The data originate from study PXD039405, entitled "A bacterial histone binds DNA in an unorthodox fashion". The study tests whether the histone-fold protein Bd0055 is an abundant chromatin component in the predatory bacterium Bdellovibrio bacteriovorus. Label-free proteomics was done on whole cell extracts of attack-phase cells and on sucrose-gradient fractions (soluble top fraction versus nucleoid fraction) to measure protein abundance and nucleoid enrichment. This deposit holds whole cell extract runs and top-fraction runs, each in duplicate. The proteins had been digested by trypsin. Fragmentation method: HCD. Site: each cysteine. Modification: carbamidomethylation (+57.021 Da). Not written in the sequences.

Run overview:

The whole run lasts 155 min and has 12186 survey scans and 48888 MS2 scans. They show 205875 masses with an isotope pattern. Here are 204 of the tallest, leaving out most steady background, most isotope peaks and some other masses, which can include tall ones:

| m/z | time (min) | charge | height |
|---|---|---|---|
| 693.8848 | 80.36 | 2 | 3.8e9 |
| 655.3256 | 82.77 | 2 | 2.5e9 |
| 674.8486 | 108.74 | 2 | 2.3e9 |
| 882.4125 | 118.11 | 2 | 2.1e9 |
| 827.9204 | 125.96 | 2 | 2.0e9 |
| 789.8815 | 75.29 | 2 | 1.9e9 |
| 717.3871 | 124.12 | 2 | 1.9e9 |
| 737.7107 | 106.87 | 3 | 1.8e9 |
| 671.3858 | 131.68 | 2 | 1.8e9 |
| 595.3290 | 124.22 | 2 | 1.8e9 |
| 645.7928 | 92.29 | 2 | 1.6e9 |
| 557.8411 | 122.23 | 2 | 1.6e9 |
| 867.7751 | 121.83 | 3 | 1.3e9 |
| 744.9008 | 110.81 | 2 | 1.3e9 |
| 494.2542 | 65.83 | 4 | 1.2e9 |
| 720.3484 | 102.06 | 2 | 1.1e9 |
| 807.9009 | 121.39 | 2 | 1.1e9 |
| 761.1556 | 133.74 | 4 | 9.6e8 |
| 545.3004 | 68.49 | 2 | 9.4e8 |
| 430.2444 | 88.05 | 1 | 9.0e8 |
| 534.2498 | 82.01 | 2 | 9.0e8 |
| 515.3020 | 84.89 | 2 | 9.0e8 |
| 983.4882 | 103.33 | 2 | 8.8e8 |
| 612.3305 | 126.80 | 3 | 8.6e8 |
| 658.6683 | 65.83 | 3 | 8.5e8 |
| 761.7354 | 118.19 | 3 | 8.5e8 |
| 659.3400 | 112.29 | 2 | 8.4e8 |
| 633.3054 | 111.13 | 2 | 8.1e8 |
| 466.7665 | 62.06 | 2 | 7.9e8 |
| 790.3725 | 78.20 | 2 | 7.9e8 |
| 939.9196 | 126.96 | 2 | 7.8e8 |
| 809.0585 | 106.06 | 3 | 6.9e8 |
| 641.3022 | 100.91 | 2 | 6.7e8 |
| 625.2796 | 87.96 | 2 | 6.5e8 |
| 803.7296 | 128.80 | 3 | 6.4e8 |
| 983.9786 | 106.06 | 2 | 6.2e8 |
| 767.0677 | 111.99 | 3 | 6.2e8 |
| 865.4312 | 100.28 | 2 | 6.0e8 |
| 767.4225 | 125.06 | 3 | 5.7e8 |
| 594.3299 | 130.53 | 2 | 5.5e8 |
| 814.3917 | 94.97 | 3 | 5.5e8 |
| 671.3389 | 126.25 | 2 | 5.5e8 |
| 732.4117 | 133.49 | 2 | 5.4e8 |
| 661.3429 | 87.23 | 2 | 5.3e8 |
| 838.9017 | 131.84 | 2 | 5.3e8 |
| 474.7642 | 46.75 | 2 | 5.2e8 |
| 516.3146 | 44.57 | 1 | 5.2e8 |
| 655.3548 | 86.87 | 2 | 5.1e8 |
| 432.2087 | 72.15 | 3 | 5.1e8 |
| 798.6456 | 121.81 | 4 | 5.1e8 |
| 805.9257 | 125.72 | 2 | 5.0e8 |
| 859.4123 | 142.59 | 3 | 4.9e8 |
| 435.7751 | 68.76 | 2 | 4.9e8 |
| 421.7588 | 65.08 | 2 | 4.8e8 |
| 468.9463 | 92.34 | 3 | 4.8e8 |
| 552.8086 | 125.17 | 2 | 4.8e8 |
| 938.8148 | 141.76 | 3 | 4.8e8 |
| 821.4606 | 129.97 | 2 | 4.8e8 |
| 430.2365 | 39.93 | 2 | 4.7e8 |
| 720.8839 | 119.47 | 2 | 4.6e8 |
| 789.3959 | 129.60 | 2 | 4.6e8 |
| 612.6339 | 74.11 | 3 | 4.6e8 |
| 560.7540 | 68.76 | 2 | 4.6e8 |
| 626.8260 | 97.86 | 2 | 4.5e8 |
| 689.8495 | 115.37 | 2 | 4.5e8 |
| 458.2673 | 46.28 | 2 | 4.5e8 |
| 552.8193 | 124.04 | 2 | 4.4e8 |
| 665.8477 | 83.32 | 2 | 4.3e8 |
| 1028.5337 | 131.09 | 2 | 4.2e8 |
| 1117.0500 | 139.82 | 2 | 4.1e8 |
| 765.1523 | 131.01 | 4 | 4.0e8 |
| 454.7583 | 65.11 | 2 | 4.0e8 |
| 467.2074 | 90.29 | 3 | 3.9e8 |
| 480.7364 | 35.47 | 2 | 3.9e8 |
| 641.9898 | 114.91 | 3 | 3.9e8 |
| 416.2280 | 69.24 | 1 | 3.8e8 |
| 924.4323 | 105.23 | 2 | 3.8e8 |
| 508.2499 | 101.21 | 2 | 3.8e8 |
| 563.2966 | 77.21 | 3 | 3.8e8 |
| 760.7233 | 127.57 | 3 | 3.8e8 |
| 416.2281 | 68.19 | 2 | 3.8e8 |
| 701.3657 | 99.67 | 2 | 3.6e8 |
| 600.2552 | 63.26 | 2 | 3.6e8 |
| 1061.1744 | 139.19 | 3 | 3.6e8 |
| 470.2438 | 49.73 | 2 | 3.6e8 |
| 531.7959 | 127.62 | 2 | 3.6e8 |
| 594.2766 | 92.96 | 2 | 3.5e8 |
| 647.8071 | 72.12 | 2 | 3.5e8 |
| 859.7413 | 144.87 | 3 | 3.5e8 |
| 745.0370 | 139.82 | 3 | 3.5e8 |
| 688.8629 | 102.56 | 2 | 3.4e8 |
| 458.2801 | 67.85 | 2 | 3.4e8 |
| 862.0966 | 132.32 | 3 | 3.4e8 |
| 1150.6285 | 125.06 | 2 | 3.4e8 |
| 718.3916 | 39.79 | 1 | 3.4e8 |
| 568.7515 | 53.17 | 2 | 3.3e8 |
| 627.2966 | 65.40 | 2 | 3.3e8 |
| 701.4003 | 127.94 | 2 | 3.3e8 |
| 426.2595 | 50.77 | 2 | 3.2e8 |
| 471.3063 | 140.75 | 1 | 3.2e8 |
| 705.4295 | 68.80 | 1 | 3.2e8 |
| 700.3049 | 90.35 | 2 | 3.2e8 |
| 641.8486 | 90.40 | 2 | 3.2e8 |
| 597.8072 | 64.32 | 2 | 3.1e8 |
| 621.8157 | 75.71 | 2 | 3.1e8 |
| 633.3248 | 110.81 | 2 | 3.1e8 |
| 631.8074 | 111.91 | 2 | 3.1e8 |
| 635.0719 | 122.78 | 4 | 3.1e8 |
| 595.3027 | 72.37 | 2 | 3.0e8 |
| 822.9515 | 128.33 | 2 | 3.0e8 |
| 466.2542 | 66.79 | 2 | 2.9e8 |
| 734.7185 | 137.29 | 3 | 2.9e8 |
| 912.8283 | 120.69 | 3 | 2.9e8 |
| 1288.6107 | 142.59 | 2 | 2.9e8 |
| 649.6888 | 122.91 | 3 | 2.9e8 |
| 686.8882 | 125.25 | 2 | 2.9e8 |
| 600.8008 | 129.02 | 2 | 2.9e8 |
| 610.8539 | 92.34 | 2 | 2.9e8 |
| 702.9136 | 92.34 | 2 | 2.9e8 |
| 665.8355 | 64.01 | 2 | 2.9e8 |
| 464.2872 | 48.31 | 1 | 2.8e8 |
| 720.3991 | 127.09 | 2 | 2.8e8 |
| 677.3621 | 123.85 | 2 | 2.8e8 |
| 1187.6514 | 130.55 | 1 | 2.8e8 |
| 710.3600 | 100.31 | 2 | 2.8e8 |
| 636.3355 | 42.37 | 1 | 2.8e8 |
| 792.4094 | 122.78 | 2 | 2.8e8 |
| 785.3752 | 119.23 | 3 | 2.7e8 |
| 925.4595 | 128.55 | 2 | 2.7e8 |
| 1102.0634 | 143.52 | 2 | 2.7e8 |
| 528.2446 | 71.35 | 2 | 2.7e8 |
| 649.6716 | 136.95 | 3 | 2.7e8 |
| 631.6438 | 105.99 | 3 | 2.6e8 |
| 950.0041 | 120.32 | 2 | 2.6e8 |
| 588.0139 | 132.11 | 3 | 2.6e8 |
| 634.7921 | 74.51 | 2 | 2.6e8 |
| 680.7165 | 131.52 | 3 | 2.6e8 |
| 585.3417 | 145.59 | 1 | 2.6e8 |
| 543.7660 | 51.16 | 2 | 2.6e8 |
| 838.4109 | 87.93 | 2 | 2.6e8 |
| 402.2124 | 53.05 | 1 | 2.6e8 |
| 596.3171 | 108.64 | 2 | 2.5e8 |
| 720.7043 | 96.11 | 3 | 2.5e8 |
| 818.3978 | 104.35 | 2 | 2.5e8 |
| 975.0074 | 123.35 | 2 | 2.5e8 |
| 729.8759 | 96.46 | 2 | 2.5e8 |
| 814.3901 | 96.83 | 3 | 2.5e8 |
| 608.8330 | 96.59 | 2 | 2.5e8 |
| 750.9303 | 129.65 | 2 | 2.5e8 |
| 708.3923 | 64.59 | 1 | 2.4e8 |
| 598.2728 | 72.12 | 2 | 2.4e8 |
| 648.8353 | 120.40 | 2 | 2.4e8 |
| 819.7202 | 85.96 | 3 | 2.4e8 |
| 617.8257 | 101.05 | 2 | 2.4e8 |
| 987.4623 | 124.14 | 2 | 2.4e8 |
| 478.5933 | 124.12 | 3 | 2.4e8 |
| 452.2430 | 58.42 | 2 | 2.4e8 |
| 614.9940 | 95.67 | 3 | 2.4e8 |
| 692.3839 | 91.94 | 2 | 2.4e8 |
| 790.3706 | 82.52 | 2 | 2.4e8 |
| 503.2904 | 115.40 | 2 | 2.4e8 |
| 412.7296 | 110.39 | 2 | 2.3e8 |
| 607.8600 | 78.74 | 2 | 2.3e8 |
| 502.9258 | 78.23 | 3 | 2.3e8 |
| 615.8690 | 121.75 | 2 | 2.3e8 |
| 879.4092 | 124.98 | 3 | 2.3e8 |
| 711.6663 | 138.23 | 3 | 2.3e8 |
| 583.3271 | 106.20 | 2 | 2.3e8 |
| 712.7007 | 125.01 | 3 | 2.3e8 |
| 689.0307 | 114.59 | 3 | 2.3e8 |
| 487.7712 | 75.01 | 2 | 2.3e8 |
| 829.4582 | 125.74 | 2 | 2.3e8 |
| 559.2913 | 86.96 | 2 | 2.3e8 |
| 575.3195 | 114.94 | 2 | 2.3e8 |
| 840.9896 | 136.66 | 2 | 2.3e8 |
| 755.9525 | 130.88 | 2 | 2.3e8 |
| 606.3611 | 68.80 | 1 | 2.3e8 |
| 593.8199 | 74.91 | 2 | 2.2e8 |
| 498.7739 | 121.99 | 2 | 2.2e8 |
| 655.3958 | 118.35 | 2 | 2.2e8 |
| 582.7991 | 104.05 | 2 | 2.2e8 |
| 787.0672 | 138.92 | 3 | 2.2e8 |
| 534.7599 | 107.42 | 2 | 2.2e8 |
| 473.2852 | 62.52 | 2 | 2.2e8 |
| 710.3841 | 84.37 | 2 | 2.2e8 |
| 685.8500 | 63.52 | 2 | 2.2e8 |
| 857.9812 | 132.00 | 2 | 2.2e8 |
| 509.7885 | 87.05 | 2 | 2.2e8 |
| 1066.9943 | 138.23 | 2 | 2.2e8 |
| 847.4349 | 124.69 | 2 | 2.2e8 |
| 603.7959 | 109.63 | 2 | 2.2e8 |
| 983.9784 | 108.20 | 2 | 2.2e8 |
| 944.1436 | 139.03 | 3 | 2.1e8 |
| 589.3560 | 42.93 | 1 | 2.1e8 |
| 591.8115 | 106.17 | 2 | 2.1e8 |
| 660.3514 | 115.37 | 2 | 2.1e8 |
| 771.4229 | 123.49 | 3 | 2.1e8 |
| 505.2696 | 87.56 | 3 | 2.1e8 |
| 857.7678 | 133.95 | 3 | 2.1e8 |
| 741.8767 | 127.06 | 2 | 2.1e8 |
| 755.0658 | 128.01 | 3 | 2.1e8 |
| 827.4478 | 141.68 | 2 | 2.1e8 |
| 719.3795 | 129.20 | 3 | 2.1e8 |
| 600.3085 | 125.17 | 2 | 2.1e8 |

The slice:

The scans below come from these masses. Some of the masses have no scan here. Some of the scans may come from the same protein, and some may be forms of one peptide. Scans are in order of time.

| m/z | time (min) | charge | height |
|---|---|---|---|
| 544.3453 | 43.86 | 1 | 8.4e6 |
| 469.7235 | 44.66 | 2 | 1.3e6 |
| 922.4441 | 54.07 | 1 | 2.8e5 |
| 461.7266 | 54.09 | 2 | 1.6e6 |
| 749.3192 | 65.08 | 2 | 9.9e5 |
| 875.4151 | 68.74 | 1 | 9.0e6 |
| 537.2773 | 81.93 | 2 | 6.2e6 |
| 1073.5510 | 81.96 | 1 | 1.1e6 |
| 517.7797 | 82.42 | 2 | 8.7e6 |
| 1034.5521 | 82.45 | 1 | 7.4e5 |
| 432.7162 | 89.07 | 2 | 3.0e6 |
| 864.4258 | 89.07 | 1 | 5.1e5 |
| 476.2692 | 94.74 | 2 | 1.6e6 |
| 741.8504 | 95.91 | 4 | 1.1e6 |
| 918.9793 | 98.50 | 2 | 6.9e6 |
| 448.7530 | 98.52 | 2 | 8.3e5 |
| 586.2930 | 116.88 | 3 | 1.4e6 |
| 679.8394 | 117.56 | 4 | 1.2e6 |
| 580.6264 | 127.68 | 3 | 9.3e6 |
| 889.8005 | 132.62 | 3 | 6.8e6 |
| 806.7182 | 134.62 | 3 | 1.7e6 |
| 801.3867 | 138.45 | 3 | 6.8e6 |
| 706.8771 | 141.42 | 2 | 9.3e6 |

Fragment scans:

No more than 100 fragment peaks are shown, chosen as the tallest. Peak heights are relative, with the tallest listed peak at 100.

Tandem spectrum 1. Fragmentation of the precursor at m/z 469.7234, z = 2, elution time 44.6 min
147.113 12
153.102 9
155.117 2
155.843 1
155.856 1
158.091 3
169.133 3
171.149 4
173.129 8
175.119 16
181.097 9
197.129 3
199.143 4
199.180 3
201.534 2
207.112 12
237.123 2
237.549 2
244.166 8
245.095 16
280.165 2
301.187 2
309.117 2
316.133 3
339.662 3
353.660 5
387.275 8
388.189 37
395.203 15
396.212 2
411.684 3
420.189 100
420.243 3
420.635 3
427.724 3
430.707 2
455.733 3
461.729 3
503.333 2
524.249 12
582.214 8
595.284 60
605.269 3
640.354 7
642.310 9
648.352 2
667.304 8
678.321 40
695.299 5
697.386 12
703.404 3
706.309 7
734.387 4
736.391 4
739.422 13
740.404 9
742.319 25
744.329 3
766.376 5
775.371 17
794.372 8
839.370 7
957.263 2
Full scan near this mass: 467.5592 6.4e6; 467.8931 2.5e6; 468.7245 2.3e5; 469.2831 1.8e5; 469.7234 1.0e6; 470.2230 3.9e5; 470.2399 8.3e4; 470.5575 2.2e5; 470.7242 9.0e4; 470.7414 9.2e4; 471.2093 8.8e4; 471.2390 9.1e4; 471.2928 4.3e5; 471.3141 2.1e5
Interpreted peaks: 175.119 (y1), 395.203 (y3), 524.249 (y4), 595.284 (y5), 742.319 (y6), 839.370 (y7), 420.189 (y7^2+), 197.129 (b2), 158.091 (y1-NH3), 678.321 (y6-CH4SO), 775.371 (y7-CH4SO), 388.189 (y7-CH4SO^2+), 280.165 (b3-CH4SO), 169.133 (a2), 245.095 (int PM(+15.99)), 316.133 (int PM(+15.99)A)
Candidates, best first:
#1 VPM(+15.99)AEGYR: 99%
Source protein: Histidinol-phosphate aminotransferase (hisC, P60998)

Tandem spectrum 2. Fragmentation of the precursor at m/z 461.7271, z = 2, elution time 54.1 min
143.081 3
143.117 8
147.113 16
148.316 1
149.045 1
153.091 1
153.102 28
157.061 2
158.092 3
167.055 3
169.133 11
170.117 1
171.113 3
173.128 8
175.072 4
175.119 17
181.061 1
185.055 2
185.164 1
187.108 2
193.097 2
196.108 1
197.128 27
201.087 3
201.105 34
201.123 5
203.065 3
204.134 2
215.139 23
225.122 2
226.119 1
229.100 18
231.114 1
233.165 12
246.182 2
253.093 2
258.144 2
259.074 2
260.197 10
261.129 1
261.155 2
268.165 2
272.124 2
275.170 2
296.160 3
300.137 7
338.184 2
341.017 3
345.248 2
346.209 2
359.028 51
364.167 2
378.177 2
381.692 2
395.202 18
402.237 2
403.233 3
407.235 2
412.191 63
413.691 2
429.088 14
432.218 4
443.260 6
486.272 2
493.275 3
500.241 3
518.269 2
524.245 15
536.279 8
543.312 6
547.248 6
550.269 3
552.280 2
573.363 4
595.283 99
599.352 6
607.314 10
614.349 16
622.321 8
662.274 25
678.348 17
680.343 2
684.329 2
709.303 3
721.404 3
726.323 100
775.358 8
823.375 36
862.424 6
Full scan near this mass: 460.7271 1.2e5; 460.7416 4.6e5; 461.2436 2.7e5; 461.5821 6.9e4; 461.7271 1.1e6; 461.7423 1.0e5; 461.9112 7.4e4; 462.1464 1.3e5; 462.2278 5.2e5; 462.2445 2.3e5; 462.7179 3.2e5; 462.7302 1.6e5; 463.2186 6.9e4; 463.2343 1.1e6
Relative to scan 1, the neutral mass is about 15.99 Da lighter. The peaks in common include scan 1's b2, y1, y3, y4 and y5. Moved by the same mass, divided by the ion's charge: scan 1's y6 to 726.323, y7 to 823.375, y7^2+ to 412.191.
Interpreted peaks: 175.119 (y1), 338.184 (y2), 395.202 (y3), 524.245 (y4), 595.283 (y5), 726.323 (y6), 823.375 (y7), 412.191 (y7^2+), 197.128 (b2), 158.092 (y1-NH3), 378.177 (y3-NH3), 709.303 (y6-NH3), 169.133 (a2), 201.087 (int AE), 201.105 (int PM-CO), 229.100 (int PM), 300.137 (int PMA)
Candidates, best first:
#1 VPMAEGYR: 99%
Source protein: Histidinol-phosphate aminotransferase (hisC, P60998)
Another precursor seems to contribute: FLDDQER, 2+, precursor 461.71. Ions: 432.218 (y3), 547.248 (y4), 662.274 (y5), 775.358 (y6)

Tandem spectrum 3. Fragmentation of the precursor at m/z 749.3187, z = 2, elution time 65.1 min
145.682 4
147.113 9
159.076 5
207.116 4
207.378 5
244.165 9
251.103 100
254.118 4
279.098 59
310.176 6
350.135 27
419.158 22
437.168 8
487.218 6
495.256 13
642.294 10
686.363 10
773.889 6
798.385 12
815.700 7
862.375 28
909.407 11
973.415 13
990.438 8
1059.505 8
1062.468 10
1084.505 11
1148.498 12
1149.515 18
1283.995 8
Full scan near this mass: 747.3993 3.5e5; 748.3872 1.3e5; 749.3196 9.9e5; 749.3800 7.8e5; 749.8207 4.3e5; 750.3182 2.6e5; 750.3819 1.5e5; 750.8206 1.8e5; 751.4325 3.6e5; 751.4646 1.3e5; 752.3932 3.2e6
Interpreted peaks: 147.113 (y1), 310.176 (y2), 495.256 (y4), 642.294 (y5), 862.375 (y7), 990.438 (y8), 1148.498 (y10), 279.098 (b2), 350.135 (b3), 437.168 (b4), 973.415 (y8-NH3), 1084.505 (y10-CH4SO), 419.158 (b4-H2O), 251.103 (a2), 159.076 (int AS)
Candidates, best first:
#1 DYASAQGYM(+15.99)GQYK: 99%
Source protein: Histidinol-phosphate aminotransferase (hisC, P60998)

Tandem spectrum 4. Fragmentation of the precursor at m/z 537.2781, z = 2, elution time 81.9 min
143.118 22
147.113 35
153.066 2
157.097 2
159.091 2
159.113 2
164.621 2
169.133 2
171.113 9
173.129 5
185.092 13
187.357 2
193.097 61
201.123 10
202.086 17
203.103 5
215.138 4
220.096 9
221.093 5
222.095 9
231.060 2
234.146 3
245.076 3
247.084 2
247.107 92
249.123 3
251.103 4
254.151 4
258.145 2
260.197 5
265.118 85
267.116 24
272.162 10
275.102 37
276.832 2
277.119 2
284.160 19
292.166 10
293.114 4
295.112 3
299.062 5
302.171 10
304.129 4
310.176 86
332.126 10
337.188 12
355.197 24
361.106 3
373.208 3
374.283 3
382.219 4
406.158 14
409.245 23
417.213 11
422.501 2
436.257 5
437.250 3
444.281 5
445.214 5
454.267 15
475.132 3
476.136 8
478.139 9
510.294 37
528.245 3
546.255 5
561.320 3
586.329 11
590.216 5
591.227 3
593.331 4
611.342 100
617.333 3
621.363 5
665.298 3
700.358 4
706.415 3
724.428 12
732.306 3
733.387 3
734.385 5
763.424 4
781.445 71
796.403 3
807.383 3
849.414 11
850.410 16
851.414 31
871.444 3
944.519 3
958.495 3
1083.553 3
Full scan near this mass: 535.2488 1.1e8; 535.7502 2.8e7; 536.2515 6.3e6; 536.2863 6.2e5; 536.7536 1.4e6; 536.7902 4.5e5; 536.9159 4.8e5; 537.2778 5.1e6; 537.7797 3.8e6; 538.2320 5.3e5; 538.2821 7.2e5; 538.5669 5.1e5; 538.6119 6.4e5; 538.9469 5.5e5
Interpreted peaks: 147.113 (y1), 310.176 (y2), 409.245 (y3), 510.294 (y4), 611.342 (y5), 724.428 (y6), 781.445 (y7), 944.519 (y8), 293.114 (b2), 292.166 (y2-H2O), 593.331 (y5-H2O), 706.415 (y6-H2O), 382.219 (y7-H2O^2+), 275.102 (b2-H2O), 332.126 (b3-H2O), 445.214 (b4-H2O), 546.255 (b5-H2O), 265.118 (a2), 143.118 (int GL-CO), 171.113 (int GL), 173.129 (int TV-CO), 185.092 (int TT-H2O), 193.097 (int YG-CO), 201.123 (int TV), 203.103 (int TT), 215.138 (int LT), 221.093 (int YG), 254.151 (int GLT-H2O), 272.162 (int GLT), 284.160 (int TTV-H2O), 302.171 (int TTV), 373.208 (int GLTT)
Candidates, best first:
#1 EYGLTTVYK: 99%
Source protein: Histidinol-phosphate aminotransferase (hisC, P60998)

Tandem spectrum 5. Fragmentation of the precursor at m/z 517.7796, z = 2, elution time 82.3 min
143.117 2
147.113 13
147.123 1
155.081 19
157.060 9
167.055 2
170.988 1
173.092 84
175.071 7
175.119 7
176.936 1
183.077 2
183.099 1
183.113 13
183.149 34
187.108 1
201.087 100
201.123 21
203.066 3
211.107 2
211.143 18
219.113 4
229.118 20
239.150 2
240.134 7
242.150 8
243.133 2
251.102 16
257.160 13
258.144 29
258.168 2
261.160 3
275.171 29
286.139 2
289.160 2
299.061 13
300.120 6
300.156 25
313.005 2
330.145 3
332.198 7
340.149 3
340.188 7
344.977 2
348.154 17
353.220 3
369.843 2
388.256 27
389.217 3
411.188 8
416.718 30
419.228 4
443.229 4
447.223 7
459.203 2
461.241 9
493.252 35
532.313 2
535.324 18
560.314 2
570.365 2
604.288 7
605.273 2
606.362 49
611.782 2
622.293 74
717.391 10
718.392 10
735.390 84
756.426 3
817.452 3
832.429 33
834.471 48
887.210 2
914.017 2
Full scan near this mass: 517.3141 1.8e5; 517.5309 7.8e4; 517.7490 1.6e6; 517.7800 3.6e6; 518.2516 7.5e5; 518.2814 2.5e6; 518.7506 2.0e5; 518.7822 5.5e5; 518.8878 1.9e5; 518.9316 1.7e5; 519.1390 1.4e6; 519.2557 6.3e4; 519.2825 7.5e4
Interpreted peaks: 147.113 (y1), 275.171 (y2), 388.256 (y3), 535.324 (y4), 606.362 (y5), 834.471 (y7), 201.087 (b2), 300.156 (b3), 257.160 (y2-H2O), 258.144 (y2-NH3), 717.391 (y6-H2O), 817.452 (y7-NH3), 183.077 (b2-H2O), 411.188 (b4-H2O), 173.092 (a2), 201.123 (int EV-CO), 211.107 (int EV-H2O), 219.113 (int AF), 229.118 (int EV), 242.150 (int LQ), 261.160 (int FL), 330.145 (int EAF-H2O), 332.198 (int AFL), 348.154 (int EAF), 389.217 (int FLQ), 447.223 (int VEAF), 461.241 (int EAFL)
Candidates, best first:
#1 AEVEAFLQK: 99%
Source protein: Histidinol-phosphate aminotransferase (hisC, P60998)
Another precursor seems to contribute: SDPLEGFNR, 2+, precursor 517.75. Ions: 175.119 (y1), 203.066 (b2), 289.160 (y2), 300.120 (b3), 493.252 (y4), 622.293 (y5), 832.429 (y7)

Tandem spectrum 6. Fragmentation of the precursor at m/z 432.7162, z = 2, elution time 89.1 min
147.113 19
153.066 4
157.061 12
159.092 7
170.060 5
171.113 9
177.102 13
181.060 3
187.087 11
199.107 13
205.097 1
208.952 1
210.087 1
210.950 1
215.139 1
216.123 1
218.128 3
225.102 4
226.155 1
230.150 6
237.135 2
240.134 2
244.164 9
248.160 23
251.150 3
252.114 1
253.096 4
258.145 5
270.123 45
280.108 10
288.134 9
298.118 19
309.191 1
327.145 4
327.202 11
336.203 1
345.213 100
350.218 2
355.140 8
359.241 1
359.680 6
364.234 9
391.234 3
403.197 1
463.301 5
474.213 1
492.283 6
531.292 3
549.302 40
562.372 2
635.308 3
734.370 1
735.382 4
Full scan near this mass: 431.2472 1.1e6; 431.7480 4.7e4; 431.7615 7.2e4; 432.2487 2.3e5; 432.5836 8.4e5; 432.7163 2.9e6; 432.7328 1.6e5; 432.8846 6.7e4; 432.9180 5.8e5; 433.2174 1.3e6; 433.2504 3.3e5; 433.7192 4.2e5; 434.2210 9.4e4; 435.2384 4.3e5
Interpreted peaks: 147.113 (y1), 248.160 (y2), 345.213 (y3), 492.283 (y4), 549.302 (y5), 735.382 (y6), 230.150 (y2-H2O), 327.202 (y3-H2O), 531.292 (y5-H2O), 359.680 (y6-NH3^2+), 298.118 (b2-H2O), 355.140 (b3-H2O), 288.134 (a2), 171.113 (int PT-CO), 177.102 (int GF-CO), 199.107 (int PT), 205.097 (int GF), 403.197 (int GFPT), 159.092 (Imm-W)
Candidates, best first:
#1 EWGFPTK: 99%
Source protein: Histidinol-phosphate aminotransferase (hisC, P60998)
Another precursor seems to contribute: IIHVVVEDFPK, 3+, precursor 432.58. Ions: 244.164 (y2), 364.234 (b3), 391.234 (y3), 463.301 (b4), 562.372 (b5), 734.370 (y6)

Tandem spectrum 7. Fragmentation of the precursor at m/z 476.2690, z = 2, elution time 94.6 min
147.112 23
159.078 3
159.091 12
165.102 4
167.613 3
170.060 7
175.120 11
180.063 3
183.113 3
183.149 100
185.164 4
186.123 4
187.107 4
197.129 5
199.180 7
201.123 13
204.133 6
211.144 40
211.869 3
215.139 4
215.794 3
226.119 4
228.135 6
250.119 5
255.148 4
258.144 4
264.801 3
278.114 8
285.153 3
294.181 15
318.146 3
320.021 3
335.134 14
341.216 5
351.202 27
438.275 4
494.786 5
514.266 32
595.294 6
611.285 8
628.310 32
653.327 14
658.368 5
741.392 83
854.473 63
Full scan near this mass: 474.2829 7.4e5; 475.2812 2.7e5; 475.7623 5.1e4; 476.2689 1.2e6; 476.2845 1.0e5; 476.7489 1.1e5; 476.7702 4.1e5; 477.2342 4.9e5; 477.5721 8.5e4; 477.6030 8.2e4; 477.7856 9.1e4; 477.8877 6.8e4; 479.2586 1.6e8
Interpreted peaks: 147.112 (y1), 294.181 (y2), 351.202 (y3), 514.266 (y4), 628.310 (y5), 741.392 (y6), 854.473 (y7), 211.144 (b2), 438.275 (b4), 611.285 (y5-NH3), 183.149 (a2), 228.135 (int LN), 250.119 (int NY-CO), 278.114 (int NY), 335.134 (int NYG), 341.216 (int LLN)
Candidates, best first:
#1 PLLNYGFK: 99%
Source protein: Histidinol-phosphate aminotransferase (hisC, P60998)

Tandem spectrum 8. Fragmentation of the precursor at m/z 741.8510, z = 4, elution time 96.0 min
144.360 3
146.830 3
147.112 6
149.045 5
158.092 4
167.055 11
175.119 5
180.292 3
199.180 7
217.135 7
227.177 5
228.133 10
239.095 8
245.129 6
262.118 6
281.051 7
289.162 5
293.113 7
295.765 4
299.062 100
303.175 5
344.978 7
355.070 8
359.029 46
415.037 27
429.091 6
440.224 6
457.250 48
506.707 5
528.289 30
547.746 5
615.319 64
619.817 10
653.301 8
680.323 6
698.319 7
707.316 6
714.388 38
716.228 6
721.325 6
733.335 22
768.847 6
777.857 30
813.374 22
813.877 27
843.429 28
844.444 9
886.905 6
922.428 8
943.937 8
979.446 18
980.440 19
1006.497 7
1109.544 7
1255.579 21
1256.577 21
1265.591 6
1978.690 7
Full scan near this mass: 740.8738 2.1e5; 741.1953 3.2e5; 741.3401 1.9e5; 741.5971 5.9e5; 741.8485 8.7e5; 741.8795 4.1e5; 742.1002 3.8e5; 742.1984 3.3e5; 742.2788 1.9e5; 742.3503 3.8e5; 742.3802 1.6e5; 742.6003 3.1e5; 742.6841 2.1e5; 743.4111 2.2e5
Interpreted peaks: 175.119 (y1), 289.162 (y2), 457.250 (y4), 528.289 (y5), 615.319 (y6), 714.388 (y7), 843.429 (y8), 1006.497 (y9), 506.707 (b8^2+), 777.857 (b14^2+), 813.374 (b15^2+), 886.905 (b16^2+), 943.937 (b17^2+), 979.446 (b18^2+), 653.301 (b18^3+), 158.092 (y1-NH3), 440.224 (y4-NH3), 1255.579 (y24-NH3^2+), 733.335 (b13-H2O^2+), 768.847 (b14-H2O^2+), 262.118 (int FN), 293.113 (int YE), 813.877 (b15^2+ isotope)
Candidates, best first:
#1 IYCEHHDGVLTSAAAFNAYEVSAPANR as its M+1 isotope: 99%
Source protein: Histidinol-phosphate aminotransferase (hisC, P60998)

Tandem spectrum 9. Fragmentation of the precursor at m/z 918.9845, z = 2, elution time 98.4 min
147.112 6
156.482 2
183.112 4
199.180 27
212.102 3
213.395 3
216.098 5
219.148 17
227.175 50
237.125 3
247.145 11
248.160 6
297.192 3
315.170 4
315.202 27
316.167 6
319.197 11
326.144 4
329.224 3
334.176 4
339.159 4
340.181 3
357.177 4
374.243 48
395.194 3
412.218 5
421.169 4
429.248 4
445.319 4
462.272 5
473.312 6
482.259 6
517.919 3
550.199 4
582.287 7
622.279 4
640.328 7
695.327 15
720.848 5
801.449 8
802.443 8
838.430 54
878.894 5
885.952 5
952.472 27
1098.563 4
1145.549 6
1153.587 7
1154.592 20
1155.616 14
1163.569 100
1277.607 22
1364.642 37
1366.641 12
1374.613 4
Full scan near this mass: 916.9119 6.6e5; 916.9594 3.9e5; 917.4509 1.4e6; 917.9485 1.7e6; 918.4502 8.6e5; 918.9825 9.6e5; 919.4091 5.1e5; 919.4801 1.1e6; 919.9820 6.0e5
Interpreted peaks: 147.112 (y1), 248.160 (y2), 319.197 (y3), 482.259 (y4), 640.328 (y6), 838.430 (y8), 952.472 (y9), 1163.569 (y11), 582.287 (y11^2+), 1277.607 (y12), 1364.642 (y13), 227.175 (b2), 374.243 (b3), 473.312 (b4), 1145.549 (y11-H2O), 199.180 (a2), 445.319 (a4), 212.102 (int NP), 219.148 (int FV-CO), 247.145 (int FV), 316.167 (int FVS-H2O), 326.144 (int NPN), 334.176 (int FVS), 357.177 (int PTGT)
Candidates, best first:
#1 LIFVSNPNNPTGTYATK: 90%
Source protein: Histidinol-phosphate aminotransferase (hisC, P60998)
Another precursor seems to contribute: GDFTM(+15.99)IGGTHPIEFPAK, 2+, precursor 917.45. Ions: 315.202 (y3), 421.169 (b4), 462.272 (y4), 801.449 (y7)

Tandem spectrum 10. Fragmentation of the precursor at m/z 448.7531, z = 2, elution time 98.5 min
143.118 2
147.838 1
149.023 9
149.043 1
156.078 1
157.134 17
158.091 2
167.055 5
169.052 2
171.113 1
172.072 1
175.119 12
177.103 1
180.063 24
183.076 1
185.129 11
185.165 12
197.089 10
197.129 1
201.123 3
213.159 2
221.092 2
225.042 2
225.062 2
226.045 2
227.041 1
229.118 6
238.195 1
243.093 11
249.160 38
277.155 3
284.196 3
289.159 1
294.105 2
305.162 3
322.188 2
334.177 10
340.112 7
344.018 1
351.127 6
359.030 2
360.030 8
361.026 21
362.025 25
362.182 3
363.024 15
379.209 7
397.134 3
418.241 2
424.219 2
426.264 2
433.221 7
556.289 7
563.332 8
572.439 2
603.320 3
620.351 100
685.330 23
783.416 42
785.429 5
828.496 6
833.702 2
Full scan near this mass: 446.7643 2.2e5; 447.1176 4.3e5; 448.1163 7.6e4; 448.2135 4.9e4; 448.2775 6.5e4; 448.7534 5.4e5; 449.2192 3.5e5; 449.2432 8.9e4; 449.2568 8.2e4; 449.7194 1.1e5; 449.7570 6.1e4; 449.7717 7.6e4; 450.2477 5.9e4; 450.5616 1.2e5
Interpreted peaks: 175.119 (y1), 322.188 (y2), 379.209 (y3), 563.332 (y5), 620.351 (y6), 783.416 (y7), 277.155 (b2), 334.177 (b3), 158.091 (y1-NH3), 305.162 (y2-NH3), 362.182 (y3-NH3), 433.221 (y4-NH3), 603.320 (y6-NH3), 249.160 (a2), 143.118 (int GL-CO), 157.134 (int LA-CO), 171.113 (int GL), 185.129 (int LA), 221.092 (int YG)
Candidates, best first:
#1 IYGLAGFR: 99%
Source protein: Histidinol-phosphate aminotransferase (hisC, P60998)

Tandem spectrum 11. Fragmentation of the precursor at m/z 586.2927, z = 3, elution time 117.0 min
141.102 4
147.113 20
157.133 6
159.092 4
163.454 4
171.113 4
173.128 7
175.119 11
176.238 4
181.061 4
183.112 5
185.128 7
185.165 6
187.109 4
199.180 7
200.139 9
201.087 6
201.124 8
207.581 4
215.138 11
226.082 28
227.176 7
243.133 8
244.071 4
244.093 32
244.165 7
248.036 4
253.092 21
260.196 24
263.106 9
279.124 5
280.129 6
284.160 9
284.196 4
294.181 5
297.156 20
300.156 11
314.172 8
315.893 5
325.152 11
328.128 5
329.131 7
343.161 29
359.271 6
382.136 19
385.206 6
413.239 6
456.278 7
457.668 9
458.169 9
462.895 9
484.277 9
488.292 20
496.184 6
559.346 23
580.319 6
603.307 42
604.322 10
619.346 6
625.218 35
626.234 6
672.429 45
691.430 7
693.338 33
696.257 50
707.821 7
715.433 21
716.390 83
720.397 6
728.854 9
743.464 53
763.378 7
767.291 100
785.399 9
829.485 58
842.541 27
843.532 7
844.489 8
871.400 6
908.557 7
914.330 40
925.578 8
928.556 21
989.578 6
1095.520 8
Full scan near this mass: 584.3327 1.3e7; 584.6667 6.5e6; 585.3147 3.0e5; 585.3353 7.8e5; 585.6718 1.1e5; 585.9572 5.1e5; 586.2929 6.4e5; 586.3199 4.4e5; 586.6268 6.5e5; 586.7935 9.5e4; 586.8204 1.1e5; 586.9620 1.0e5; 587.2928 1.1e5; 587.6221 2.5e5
Interpreted peaks: 147.113 (y1), 260.196 (y2), 359.271 (y3), 559.346 (y5), 672.429 (y6), 743.464 (y7), 842.541 (y8), 989.578 (y9), 253.092 (b2), 382.136 (b3), 496.184 (b4), 625.218 (b5), 696.257 (b6), 767.291 (b7), 914.330 (b8), 457.668 (b8^2+), 284.196 (int VAL), 300.156 (int AEV), 314.172 (int LAE), 385.206 (int ALAE), 413.239 (int LAEV), 458.169 (b8^2+ isotope)
Candidates, best first:
#1 DHENEAAM(+15.99)VALAEVLK as its M+1 isotope: 99%
Source protein: Histidinol-phosphate aminotransferase (hisC, P60998)

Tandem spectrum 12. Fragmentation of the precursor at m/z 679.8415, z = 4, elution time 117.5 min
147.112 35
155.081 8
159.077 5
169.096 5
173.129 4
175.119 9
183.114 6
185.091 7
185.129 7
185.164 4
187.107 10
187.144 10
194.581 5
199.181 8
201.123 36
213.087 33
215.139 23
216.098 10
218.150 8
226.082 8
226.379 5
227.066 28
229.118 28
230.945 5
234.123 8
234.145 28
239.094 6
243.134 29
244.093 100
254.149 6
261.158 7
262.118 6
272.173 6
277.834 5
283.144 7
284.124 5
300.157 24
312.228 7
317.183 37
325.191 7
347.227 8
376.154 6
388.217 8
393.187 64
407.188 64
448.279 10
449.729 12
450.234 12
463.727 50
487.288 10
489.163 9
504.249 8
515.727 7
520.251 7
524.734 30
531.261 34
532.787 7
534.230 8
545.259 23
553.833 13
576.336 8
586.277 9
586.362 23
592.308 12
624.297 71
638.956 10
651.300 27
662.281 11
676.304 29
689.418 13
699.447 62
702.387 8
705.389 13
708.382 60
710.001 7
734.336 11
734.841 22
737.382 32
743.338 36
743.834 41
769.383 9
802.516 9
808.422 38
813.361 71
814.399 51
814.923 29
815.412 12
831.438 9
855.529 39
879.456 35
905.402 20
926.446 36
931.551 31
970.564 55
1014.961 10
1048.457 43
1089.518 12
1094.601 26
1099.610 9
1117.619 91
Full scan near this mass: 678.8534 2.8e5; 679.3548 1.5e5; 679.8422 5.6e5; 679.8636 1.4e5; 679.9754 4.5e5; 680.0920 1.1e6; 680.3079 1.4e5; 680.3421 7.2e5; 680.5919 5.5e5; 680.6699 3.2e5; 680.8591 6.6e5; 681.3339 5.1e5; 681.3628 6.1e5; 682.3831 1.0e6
Interpreted peaks: 147.112 (y1), 234.145 (y2), 347.227 (y3), 448.279 (y4), 576.336 (y5), 689.418 (y6), 802.516 (y7), 931.551 (y8), 1094.601 (y9), 708.382 (y12^2+), 769.383 (y19^3+), 676.304 (b6), 813.361 (b7), 407.188 (b7^2+), 926.446 (b8), 463.727 (b8^2+), 1089.518 (b9), 545.259 (b9^2+), 651.300 (b11^2+), 743.338 (b13^2+), 638.956 (b16^3+), 734.336 (b13-H2O^2+), 734.841 (b13-NH3^2+), 155.081 (a2), 300.157 (int ALD), 534.230 (int PDPSH), 743.834 (b13^2+ isotope)
Candidates, best first:
#1 (-17.03)-QALDHQHLYPDPSHYELLQTLSK: 99%
Source protein: Histidinol-phosphate aminotransferase (hisC, P60998)

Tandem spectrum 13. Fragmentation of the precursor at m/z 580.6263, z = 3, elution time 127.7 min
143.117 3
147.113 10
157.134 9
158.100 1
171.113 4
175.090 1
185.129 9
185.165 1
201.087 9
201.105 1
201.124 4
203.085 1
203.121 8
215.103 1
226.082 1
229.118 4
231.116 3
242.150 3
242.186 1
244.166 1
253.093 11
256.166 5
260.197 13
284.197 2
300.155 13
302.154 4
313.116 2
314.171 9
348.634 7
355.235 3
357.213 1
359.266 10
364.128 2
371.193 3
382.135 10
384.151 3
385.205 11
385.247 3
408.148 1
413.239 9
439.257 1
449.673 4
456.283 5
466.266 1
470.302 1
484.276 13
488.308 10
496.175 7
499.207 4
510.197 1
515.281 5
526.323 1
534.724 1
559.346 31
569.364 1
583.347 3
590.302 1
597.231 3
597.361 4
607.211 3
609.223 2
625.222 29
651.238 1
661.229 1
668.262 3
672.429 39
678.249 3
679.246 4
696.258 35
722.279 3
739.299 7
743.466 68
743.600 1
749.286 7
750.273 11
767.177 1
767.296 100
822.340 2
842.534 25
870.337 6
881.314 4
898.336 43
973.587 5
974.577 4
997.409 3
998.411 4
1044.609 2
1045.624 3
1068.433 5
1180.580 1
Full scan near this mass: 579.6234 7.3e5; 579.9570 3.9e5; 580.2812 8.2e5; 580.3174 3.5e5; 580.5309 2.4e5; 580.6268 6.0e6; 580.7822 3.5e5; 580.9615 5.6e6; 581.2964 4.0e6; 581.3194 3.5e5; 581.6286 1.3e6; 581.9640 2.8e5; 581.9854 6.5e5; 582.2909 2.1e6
Interpreted peaks: 147.113 (y1), 260.197 (y2), 359.266 (y3), 488.308 (y4), 559.346 (y5), 672.429 (y6), 743.466 (y7), 842.534 (y8), 1044.609 (y10), 253.093 (b2), 382.135 (b3), 496.175 (b4), 625.222 (b5), 313.116 (b5^2+), 696.258 (b6), 348.634 (b6^2+), 767.296 (b7), 384.151 (b7^2+), 898.336 (b8), 449.673 (b8^2+), 997.409 (b9), 499.207 (b9^2+), 1068.433 (b10), 534.724 (b10^2+), 242.186 (y2-H2O), 470.302 (y4-H2O), 364.128 (b3-H2O), 607.211 (b5-H2O), 678.249 (b6-H2O), 749.286 (b7-H2O), 750.273 (b7-NH3), 881.314 (b8-NH3), 597.231 (a5), 668.262 (a6), 739.299 (a7), 870.337 (a8), 143.117 (int VA-CO), 157.134 (int AL-CO), 171.113 (int VA), 175.090 (int AM-CO), 185.129 (int AL), 201.087 (int EA), 201.124 (int EV-CO), 203.085 (int AM), 203.121 (int MV-CO), 229.118 (int EV), 231.116 (int MV), 256.166 (int ALA), 284.197 (int VAL), 300.155 (int AEV), 302.154 (int AMV), 314.171 (int LAE), 355.235 (int VALA), 385.205 (int ALAE), 413.239 (int LAEV), 510.197 (int HENE), 998.411 (b9 isotope)
Candidates, best first:
#1 DHENEAAMVALAEVLK: 99%
Source protein: Histidinol-phosphate aminotransferase (hisC, P60998)

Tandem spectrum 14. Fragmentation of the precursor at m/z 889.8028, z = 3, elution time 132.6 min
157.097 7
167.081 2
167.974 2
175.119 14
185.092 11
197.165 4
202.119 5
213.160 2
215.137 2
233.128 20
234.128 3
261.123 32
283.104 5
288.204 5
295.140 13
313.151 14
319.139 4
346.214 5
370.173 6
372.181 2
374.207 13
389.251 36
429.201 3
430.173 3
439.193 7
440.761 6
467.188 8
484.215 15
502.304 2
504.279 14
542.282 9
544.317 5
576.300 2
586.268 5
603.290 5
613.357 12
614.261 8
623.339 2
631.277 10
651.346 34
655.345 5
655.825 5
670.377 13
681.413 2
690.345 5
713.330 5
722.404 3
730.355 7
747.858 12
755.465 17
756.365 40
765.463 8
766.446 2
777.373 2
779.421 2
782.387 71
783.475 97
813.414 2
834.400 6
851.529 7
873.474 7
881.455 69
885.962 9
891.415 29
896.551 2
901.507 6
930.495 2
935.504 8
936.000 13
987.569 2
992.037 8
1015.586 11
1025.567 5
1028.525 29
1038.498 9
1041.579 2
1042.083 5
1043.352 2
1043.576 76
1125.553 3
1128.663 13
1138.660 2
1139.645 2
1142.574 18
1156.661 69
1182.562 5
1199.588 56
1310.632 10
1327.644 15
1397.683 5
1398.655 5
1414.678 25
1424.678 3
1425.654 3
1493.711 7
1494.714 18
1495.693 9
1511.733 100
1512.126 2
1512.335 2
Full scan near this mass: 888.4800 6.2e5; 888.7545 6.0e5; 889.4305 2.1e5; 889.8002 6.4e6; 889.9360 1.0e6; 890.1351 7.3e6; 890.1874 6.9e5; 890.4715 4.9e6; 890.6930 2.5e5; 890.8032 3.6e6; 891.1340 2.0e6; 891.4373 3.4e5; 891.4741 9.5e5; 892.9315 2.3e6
Interpreted peaks: 175.119 (y1), 288.204 (y2), 389.251 (y3), 504.279 (y4), 651.346 (y5), 782.387 (y6), 881.455 (y7), 1028.525 (y8), 1142.574 (y9), 1199.588 (y10), 1327.644 (y11), 1414.678 (y12), 1511.733 (y13), 756.365 (y13^2+), 613.357 (b5), 670.377 (b6), 440.761 (b8^2+), 1043.576 (b9), 1156.661 (b10), 1182.562 (y10-NH3), 1493.711 (y13-H2O), 1494.714 (y13-NH3), 747.858 (y13-NH3^2+), 1025.567 (b9-H2O), 1138.660 (b10-H2O), 1139.645 (b10-NH3), 1015.586 (a9), 1128.663 (a10), 157.097 (int PS-CO), 167.081 (int PS-H2O), 185.092 (int PS), 215.137 (int TL), 233.128 (int PY-CO), 261.123 (int PY), 295.140 (int PSQ-H2O), 313.151 (int PSQ), 319.139 (int GNF), 370.173 (int PSQG), 374.207 (int LPY), 429.201 (int EELG), 484.215 (int PSQGN)
Candidates, best first:
#1 KLEELGLPYIPSQGNFVMFDTLR: 99%
Source protein: Histidinol-phosphate aminotransferase (hisC, P60998)

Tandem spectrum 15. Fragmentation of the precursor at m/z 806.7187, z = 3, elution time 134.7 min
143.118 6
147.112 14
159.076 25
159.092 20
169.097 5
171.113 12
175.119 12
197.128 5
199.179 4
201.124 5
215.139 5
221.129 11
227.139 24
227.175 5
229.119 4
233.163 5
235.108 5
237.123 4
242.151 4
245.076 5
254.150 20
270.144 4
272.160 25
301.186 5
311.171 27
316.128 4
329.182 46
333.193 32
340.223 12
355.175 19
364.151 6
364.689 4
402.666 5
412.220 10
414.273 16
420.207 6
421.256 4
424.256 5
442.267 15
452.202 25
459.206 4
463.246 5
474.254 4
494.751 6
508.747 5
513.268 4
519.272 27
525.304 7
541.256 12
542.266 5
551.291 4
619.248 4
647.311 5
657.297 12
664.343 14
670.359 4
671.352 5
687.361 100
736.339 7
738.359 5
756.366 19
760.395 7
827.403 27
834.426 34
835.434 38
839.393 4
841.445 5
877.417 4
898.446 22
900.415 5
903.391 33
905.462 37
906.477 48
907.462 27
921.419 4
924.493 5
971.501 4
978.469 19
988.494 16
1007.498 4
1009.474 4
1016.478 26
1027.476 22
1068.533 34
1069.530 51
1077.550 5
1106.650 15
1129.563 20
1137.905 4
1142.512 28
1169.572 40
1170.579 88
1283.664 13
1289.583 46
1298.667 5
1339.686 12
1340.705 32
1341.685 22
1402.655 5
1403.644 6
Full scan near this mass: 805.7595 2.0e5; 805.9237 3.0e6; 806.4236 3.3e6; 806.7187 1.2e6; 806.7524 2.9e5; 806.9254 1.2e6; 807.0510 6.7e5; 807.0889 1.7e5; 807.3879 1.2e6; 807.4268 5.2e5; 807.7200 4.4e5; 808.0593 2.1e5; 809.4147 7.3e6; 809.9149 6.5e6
Interpreted peaks: 175.119 (y1), 421.256 (y3), 664.343 (y5), 827.403 (y6), 898.446 (y7), 1027.476 (y8), 1142.512 (y9), 1289.583 (y10), 1402.655 (y11), 542.266 (b5), 657.297 (b6), 756.366 (b7), 903.391 (b8), 452.202 (b8^2+), 1016.478 (b9), 508.747 (b9^2+), 1129.563 (b10), 647.311 (y5-NH3), 1009.474 (y8-H2O), 738.359 (b7-H2O), 988.494 (a9), 364.151 (int EAY)
Candidates, best first:
#1 VGNRDDVM(+15.99)IIFDEAYNEFVR: 99%
Source protein: Histidinol-phosphate aminotransferase (hisC, P60998)
Another precursor seems to contribute: SALGLTYAFPAWWK, 2+, precursor 805.92. Ions: 147.112 (y1), 159.076 (b2), 272.160 (b3), 329.182 (b4), 333.193 (y2), 442.267 (b5), 519.272 (y3), 687.361 (y5), 834.426 (y6), 905.462 (y7), 1068.533 (y8), 1169.572 (y9), 1339.686 (y11)

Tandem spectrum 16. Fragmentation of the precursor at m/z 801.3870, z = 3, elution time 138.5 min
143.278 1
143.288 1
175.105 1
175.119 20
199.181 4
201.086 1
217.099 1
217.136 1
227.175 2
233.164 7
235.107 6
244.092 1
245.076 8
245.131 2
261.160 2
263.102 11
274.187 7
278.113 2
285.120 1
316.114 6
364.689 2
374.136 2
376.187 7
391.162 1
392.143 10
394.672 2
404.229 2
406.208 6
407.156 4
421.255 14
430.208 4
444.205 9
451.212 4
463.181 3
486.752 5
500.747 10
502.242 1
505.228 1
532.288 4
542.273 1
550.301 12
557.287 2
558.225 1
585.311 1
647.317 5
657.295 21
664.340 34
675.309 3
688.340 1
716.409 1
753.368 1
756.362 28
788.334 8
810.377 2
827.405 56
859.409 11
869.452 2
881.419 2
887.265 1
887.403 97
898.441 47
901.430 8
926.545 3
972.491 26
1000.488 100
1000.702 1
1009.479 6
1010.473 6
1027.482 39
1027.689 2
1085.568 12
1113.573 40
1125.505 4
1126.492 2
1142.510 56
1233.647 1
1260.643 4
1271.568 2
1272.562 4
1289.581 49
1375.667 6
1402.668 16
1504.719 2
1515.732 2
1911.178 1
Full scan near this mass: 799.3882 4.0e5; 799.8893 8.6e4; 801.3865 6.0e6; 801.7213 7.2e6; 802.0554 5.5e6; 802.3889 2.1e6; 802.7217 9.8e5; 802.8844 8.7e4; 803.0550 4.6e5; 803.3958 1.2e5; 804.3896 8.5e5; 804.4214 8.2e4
Against scan 15, this peptide measures about 16.00 Da lighter. Shared peaks include scan 15's y3, y5, y6, y7, y8, y9, y10 and y11. Shifted by that mass, divided by the ion's charge: that scan's b8 to 887.403, b8^2+ to 444.205, b9 to 1000.488, b9^2+ to 500.747, b10 to 1113.573.
Interpreted peaks: 175.119 (y1), 274.187 (y2), 421.255 (y3), 550.301 (y4), 664.340 (y5), 827.405 (y6), 898.441 (y7), 1027.482 (y8), 1142.510 (y9), 1289.581 (y10), 1402.668 (y11), 542.273 (b5), 657.295 (b6), 756.362 (b7), 887.403 (b8), 444.205 (b8^2+), 1000.488 (b9), 500.747 (b9^2+), 1113.573 (b10), 557.287 (b10^2+), 1260.643 (b11), 1375.667 (b12), 688.340 (b12^2+), 1504.719 (b13), 404.229 (y3-NH3), 532.288 (y4-H2O), 647.317 (y5-NH3), 810.377 (y6-NH3), 881.419 (y7-NH3), 1009.479 (y8-H2O), 1271.568 (y10-H2O), 1272.562 (y10-NH3), 859.409 (a8), 972.491 (a9), 199.181 (int II-CO), 201.086 (int EA), 217.136 (int MI-CO), 227.175 (int II), 233.164 (int IF-CO), 235.107 (int AY), 244.092 (int NE), 245.076 (int DE), 245.131 (int MI), 261.160 (int IF), 263.102 (int FD), 278.113 (int YN), 316.114 (int DEA), 374.136 (int FDE-H2O), 376.187 (int IFD), 391.162 (int NEF), 392.143 (int FDE), 407.156 (int YNE), 463.181 (int FDEA), 505.228 (int IFDE)
Candidates, best first:
#1 VGNRDDVMIIFDEAYNEFVR: 99%
Source protein: Histidinol-phosphate aminotransferase (hisC, P60998)

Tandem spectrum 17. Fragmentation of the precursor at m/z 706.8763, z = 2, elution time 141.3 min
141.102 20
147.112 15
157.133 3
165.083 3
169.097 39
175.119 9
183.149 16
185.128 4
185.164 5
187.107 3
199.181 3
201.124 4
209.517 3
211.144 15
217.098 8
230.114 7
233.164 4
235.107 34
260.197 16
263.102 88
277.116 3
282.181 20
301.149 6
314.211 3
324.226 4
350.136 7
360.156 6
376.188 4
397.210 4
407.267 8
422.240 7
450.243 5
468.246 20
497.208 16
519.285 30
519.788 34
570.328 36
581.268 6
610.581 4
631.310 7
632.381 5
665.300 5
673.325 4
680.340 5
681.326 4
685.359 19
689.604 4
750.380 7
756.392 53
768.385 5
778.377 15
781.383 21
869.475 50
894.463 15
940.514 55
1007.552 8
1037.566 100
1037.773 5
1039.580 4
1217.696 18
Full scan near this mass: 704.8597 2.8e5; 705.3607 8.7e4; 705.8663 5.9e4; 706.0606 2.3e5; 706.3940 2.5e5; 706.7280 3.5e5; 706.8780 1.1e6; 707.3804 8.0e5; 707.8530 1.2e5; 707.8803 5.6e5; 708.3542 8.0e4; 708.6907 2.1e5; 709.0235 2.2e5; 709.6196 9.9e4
Interpreted peaks: 147.112 (y1), 260.197 (y2), 407.267 (y3), 570.328 (y4), 685.359 (y5), 756.392 (y6), 869.475 (y7), 940.514 (y8), 1037.566 (y9), 519.285 (y9^2+), 263.102 (b2), 376.188 (b3), 235.107 (a2), 141.102 (int PA-CO), 157.133 (int AI-CO), 169.097 (int PA), 183.149 (int LP-CO), 185.128 (int AI), 211.144 (int LP), 282.181 (int LPA), 350.136 (int ADY), 397.210 (int DLPA), 468.246 (int PAIAD), 631.310 (int PAIADY), 519.788 (y9^2+ isotope)
Candidates, best first:
#1 FDLPAIADYFLK: 99%
Source protein: Histidinol-phosphate aminotransferase (hisC, P60998)
Another precursor seems to contribute: TQALGDSIIPIIITVYQDR, 3+, precursor 706.06. Ions: 175.119 (y1), 230.114 (b2), 301.149 (b3), 581.268 (y4), 680.340 (y5), 781.383 (y6), 894.463 (y7), 1007.552 (y8), 1217.696 (y10)

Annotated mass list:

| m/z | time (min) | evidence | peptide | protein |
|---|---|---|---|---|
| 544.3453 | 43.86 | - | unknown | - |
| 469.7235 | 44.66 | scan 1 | VPM(+15.99)AEGYR | hisC |
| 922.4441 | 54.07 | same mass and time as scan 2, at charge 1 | VPMAEGYR | hisC |
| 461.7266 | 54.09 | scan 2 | VPMAEGYR | hisC |
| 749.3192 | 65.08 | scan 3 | DYASAQGYM(+15.99)GQYK | hisC |
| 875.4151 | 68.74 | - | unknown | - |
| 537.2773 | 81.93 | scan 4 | EYGLTTVYK | hisC |
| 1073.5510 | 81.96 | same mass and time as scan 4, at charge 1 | EYGLTTVYK | hisC |
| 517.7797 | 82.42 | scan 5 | AEVEAFLQK | hisC |
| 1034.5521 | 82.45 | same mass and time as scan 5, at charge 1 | AEVEAFLQK | hisC |
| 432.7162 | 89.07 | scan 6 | EWGFPTK | hisC |
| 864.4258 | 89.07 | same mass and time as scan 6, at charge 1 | EWGFPTK | hisC |
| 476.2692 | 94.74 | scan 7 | PLLNYGFK | hisC |
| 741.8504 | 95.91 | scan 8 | IYCEHHDGVLTSAAAFNAYEVSAPANR as its M+1 isotope | hisC |
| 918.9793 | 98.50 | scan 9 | LIFVSNPNNPTGTYATK | hisC |
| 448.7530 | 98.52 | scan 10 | IYGLAGFR | hisC |
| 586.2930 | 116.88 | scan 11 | DHENEAAM(+15.99)VALAEVLK as its M+1 isotope | hisC |
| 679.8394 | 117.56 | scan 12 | (-17.03)-QALDHQHLYPDPSHYELLQTLSK | hisC |
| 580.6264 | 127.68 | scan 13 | DHENEAAMVALAEVLK | hisC |
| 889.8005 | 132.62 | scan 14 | KLEELGLPYIPSQGNFVMFDTLR | hisC |
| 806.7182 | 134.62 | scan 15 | VGNRDDVM(+15.99)IIFDEAYNEFVR | hisC |
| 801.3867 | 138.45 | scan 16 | VGNRDDVMIIFDEAYNEFVR | hisC |
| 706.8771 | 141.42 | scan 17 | FDLPAIADYFLK | hisC |

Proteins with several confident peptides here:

- Scans 1, 2, 3, 4, 5, 6, 7, 8, 9, 10, 11, 12, 13, 14, 15, 16 and 17: 14 peptides of Histidinol-phosphate aminotransferase (hisC, P60998). These scans cover residues 25-33, 53-82, 100-126, 132-151, 159-204, 207-219, 230-237, 295-317, 335-342 and 352-367 of its 372 residues.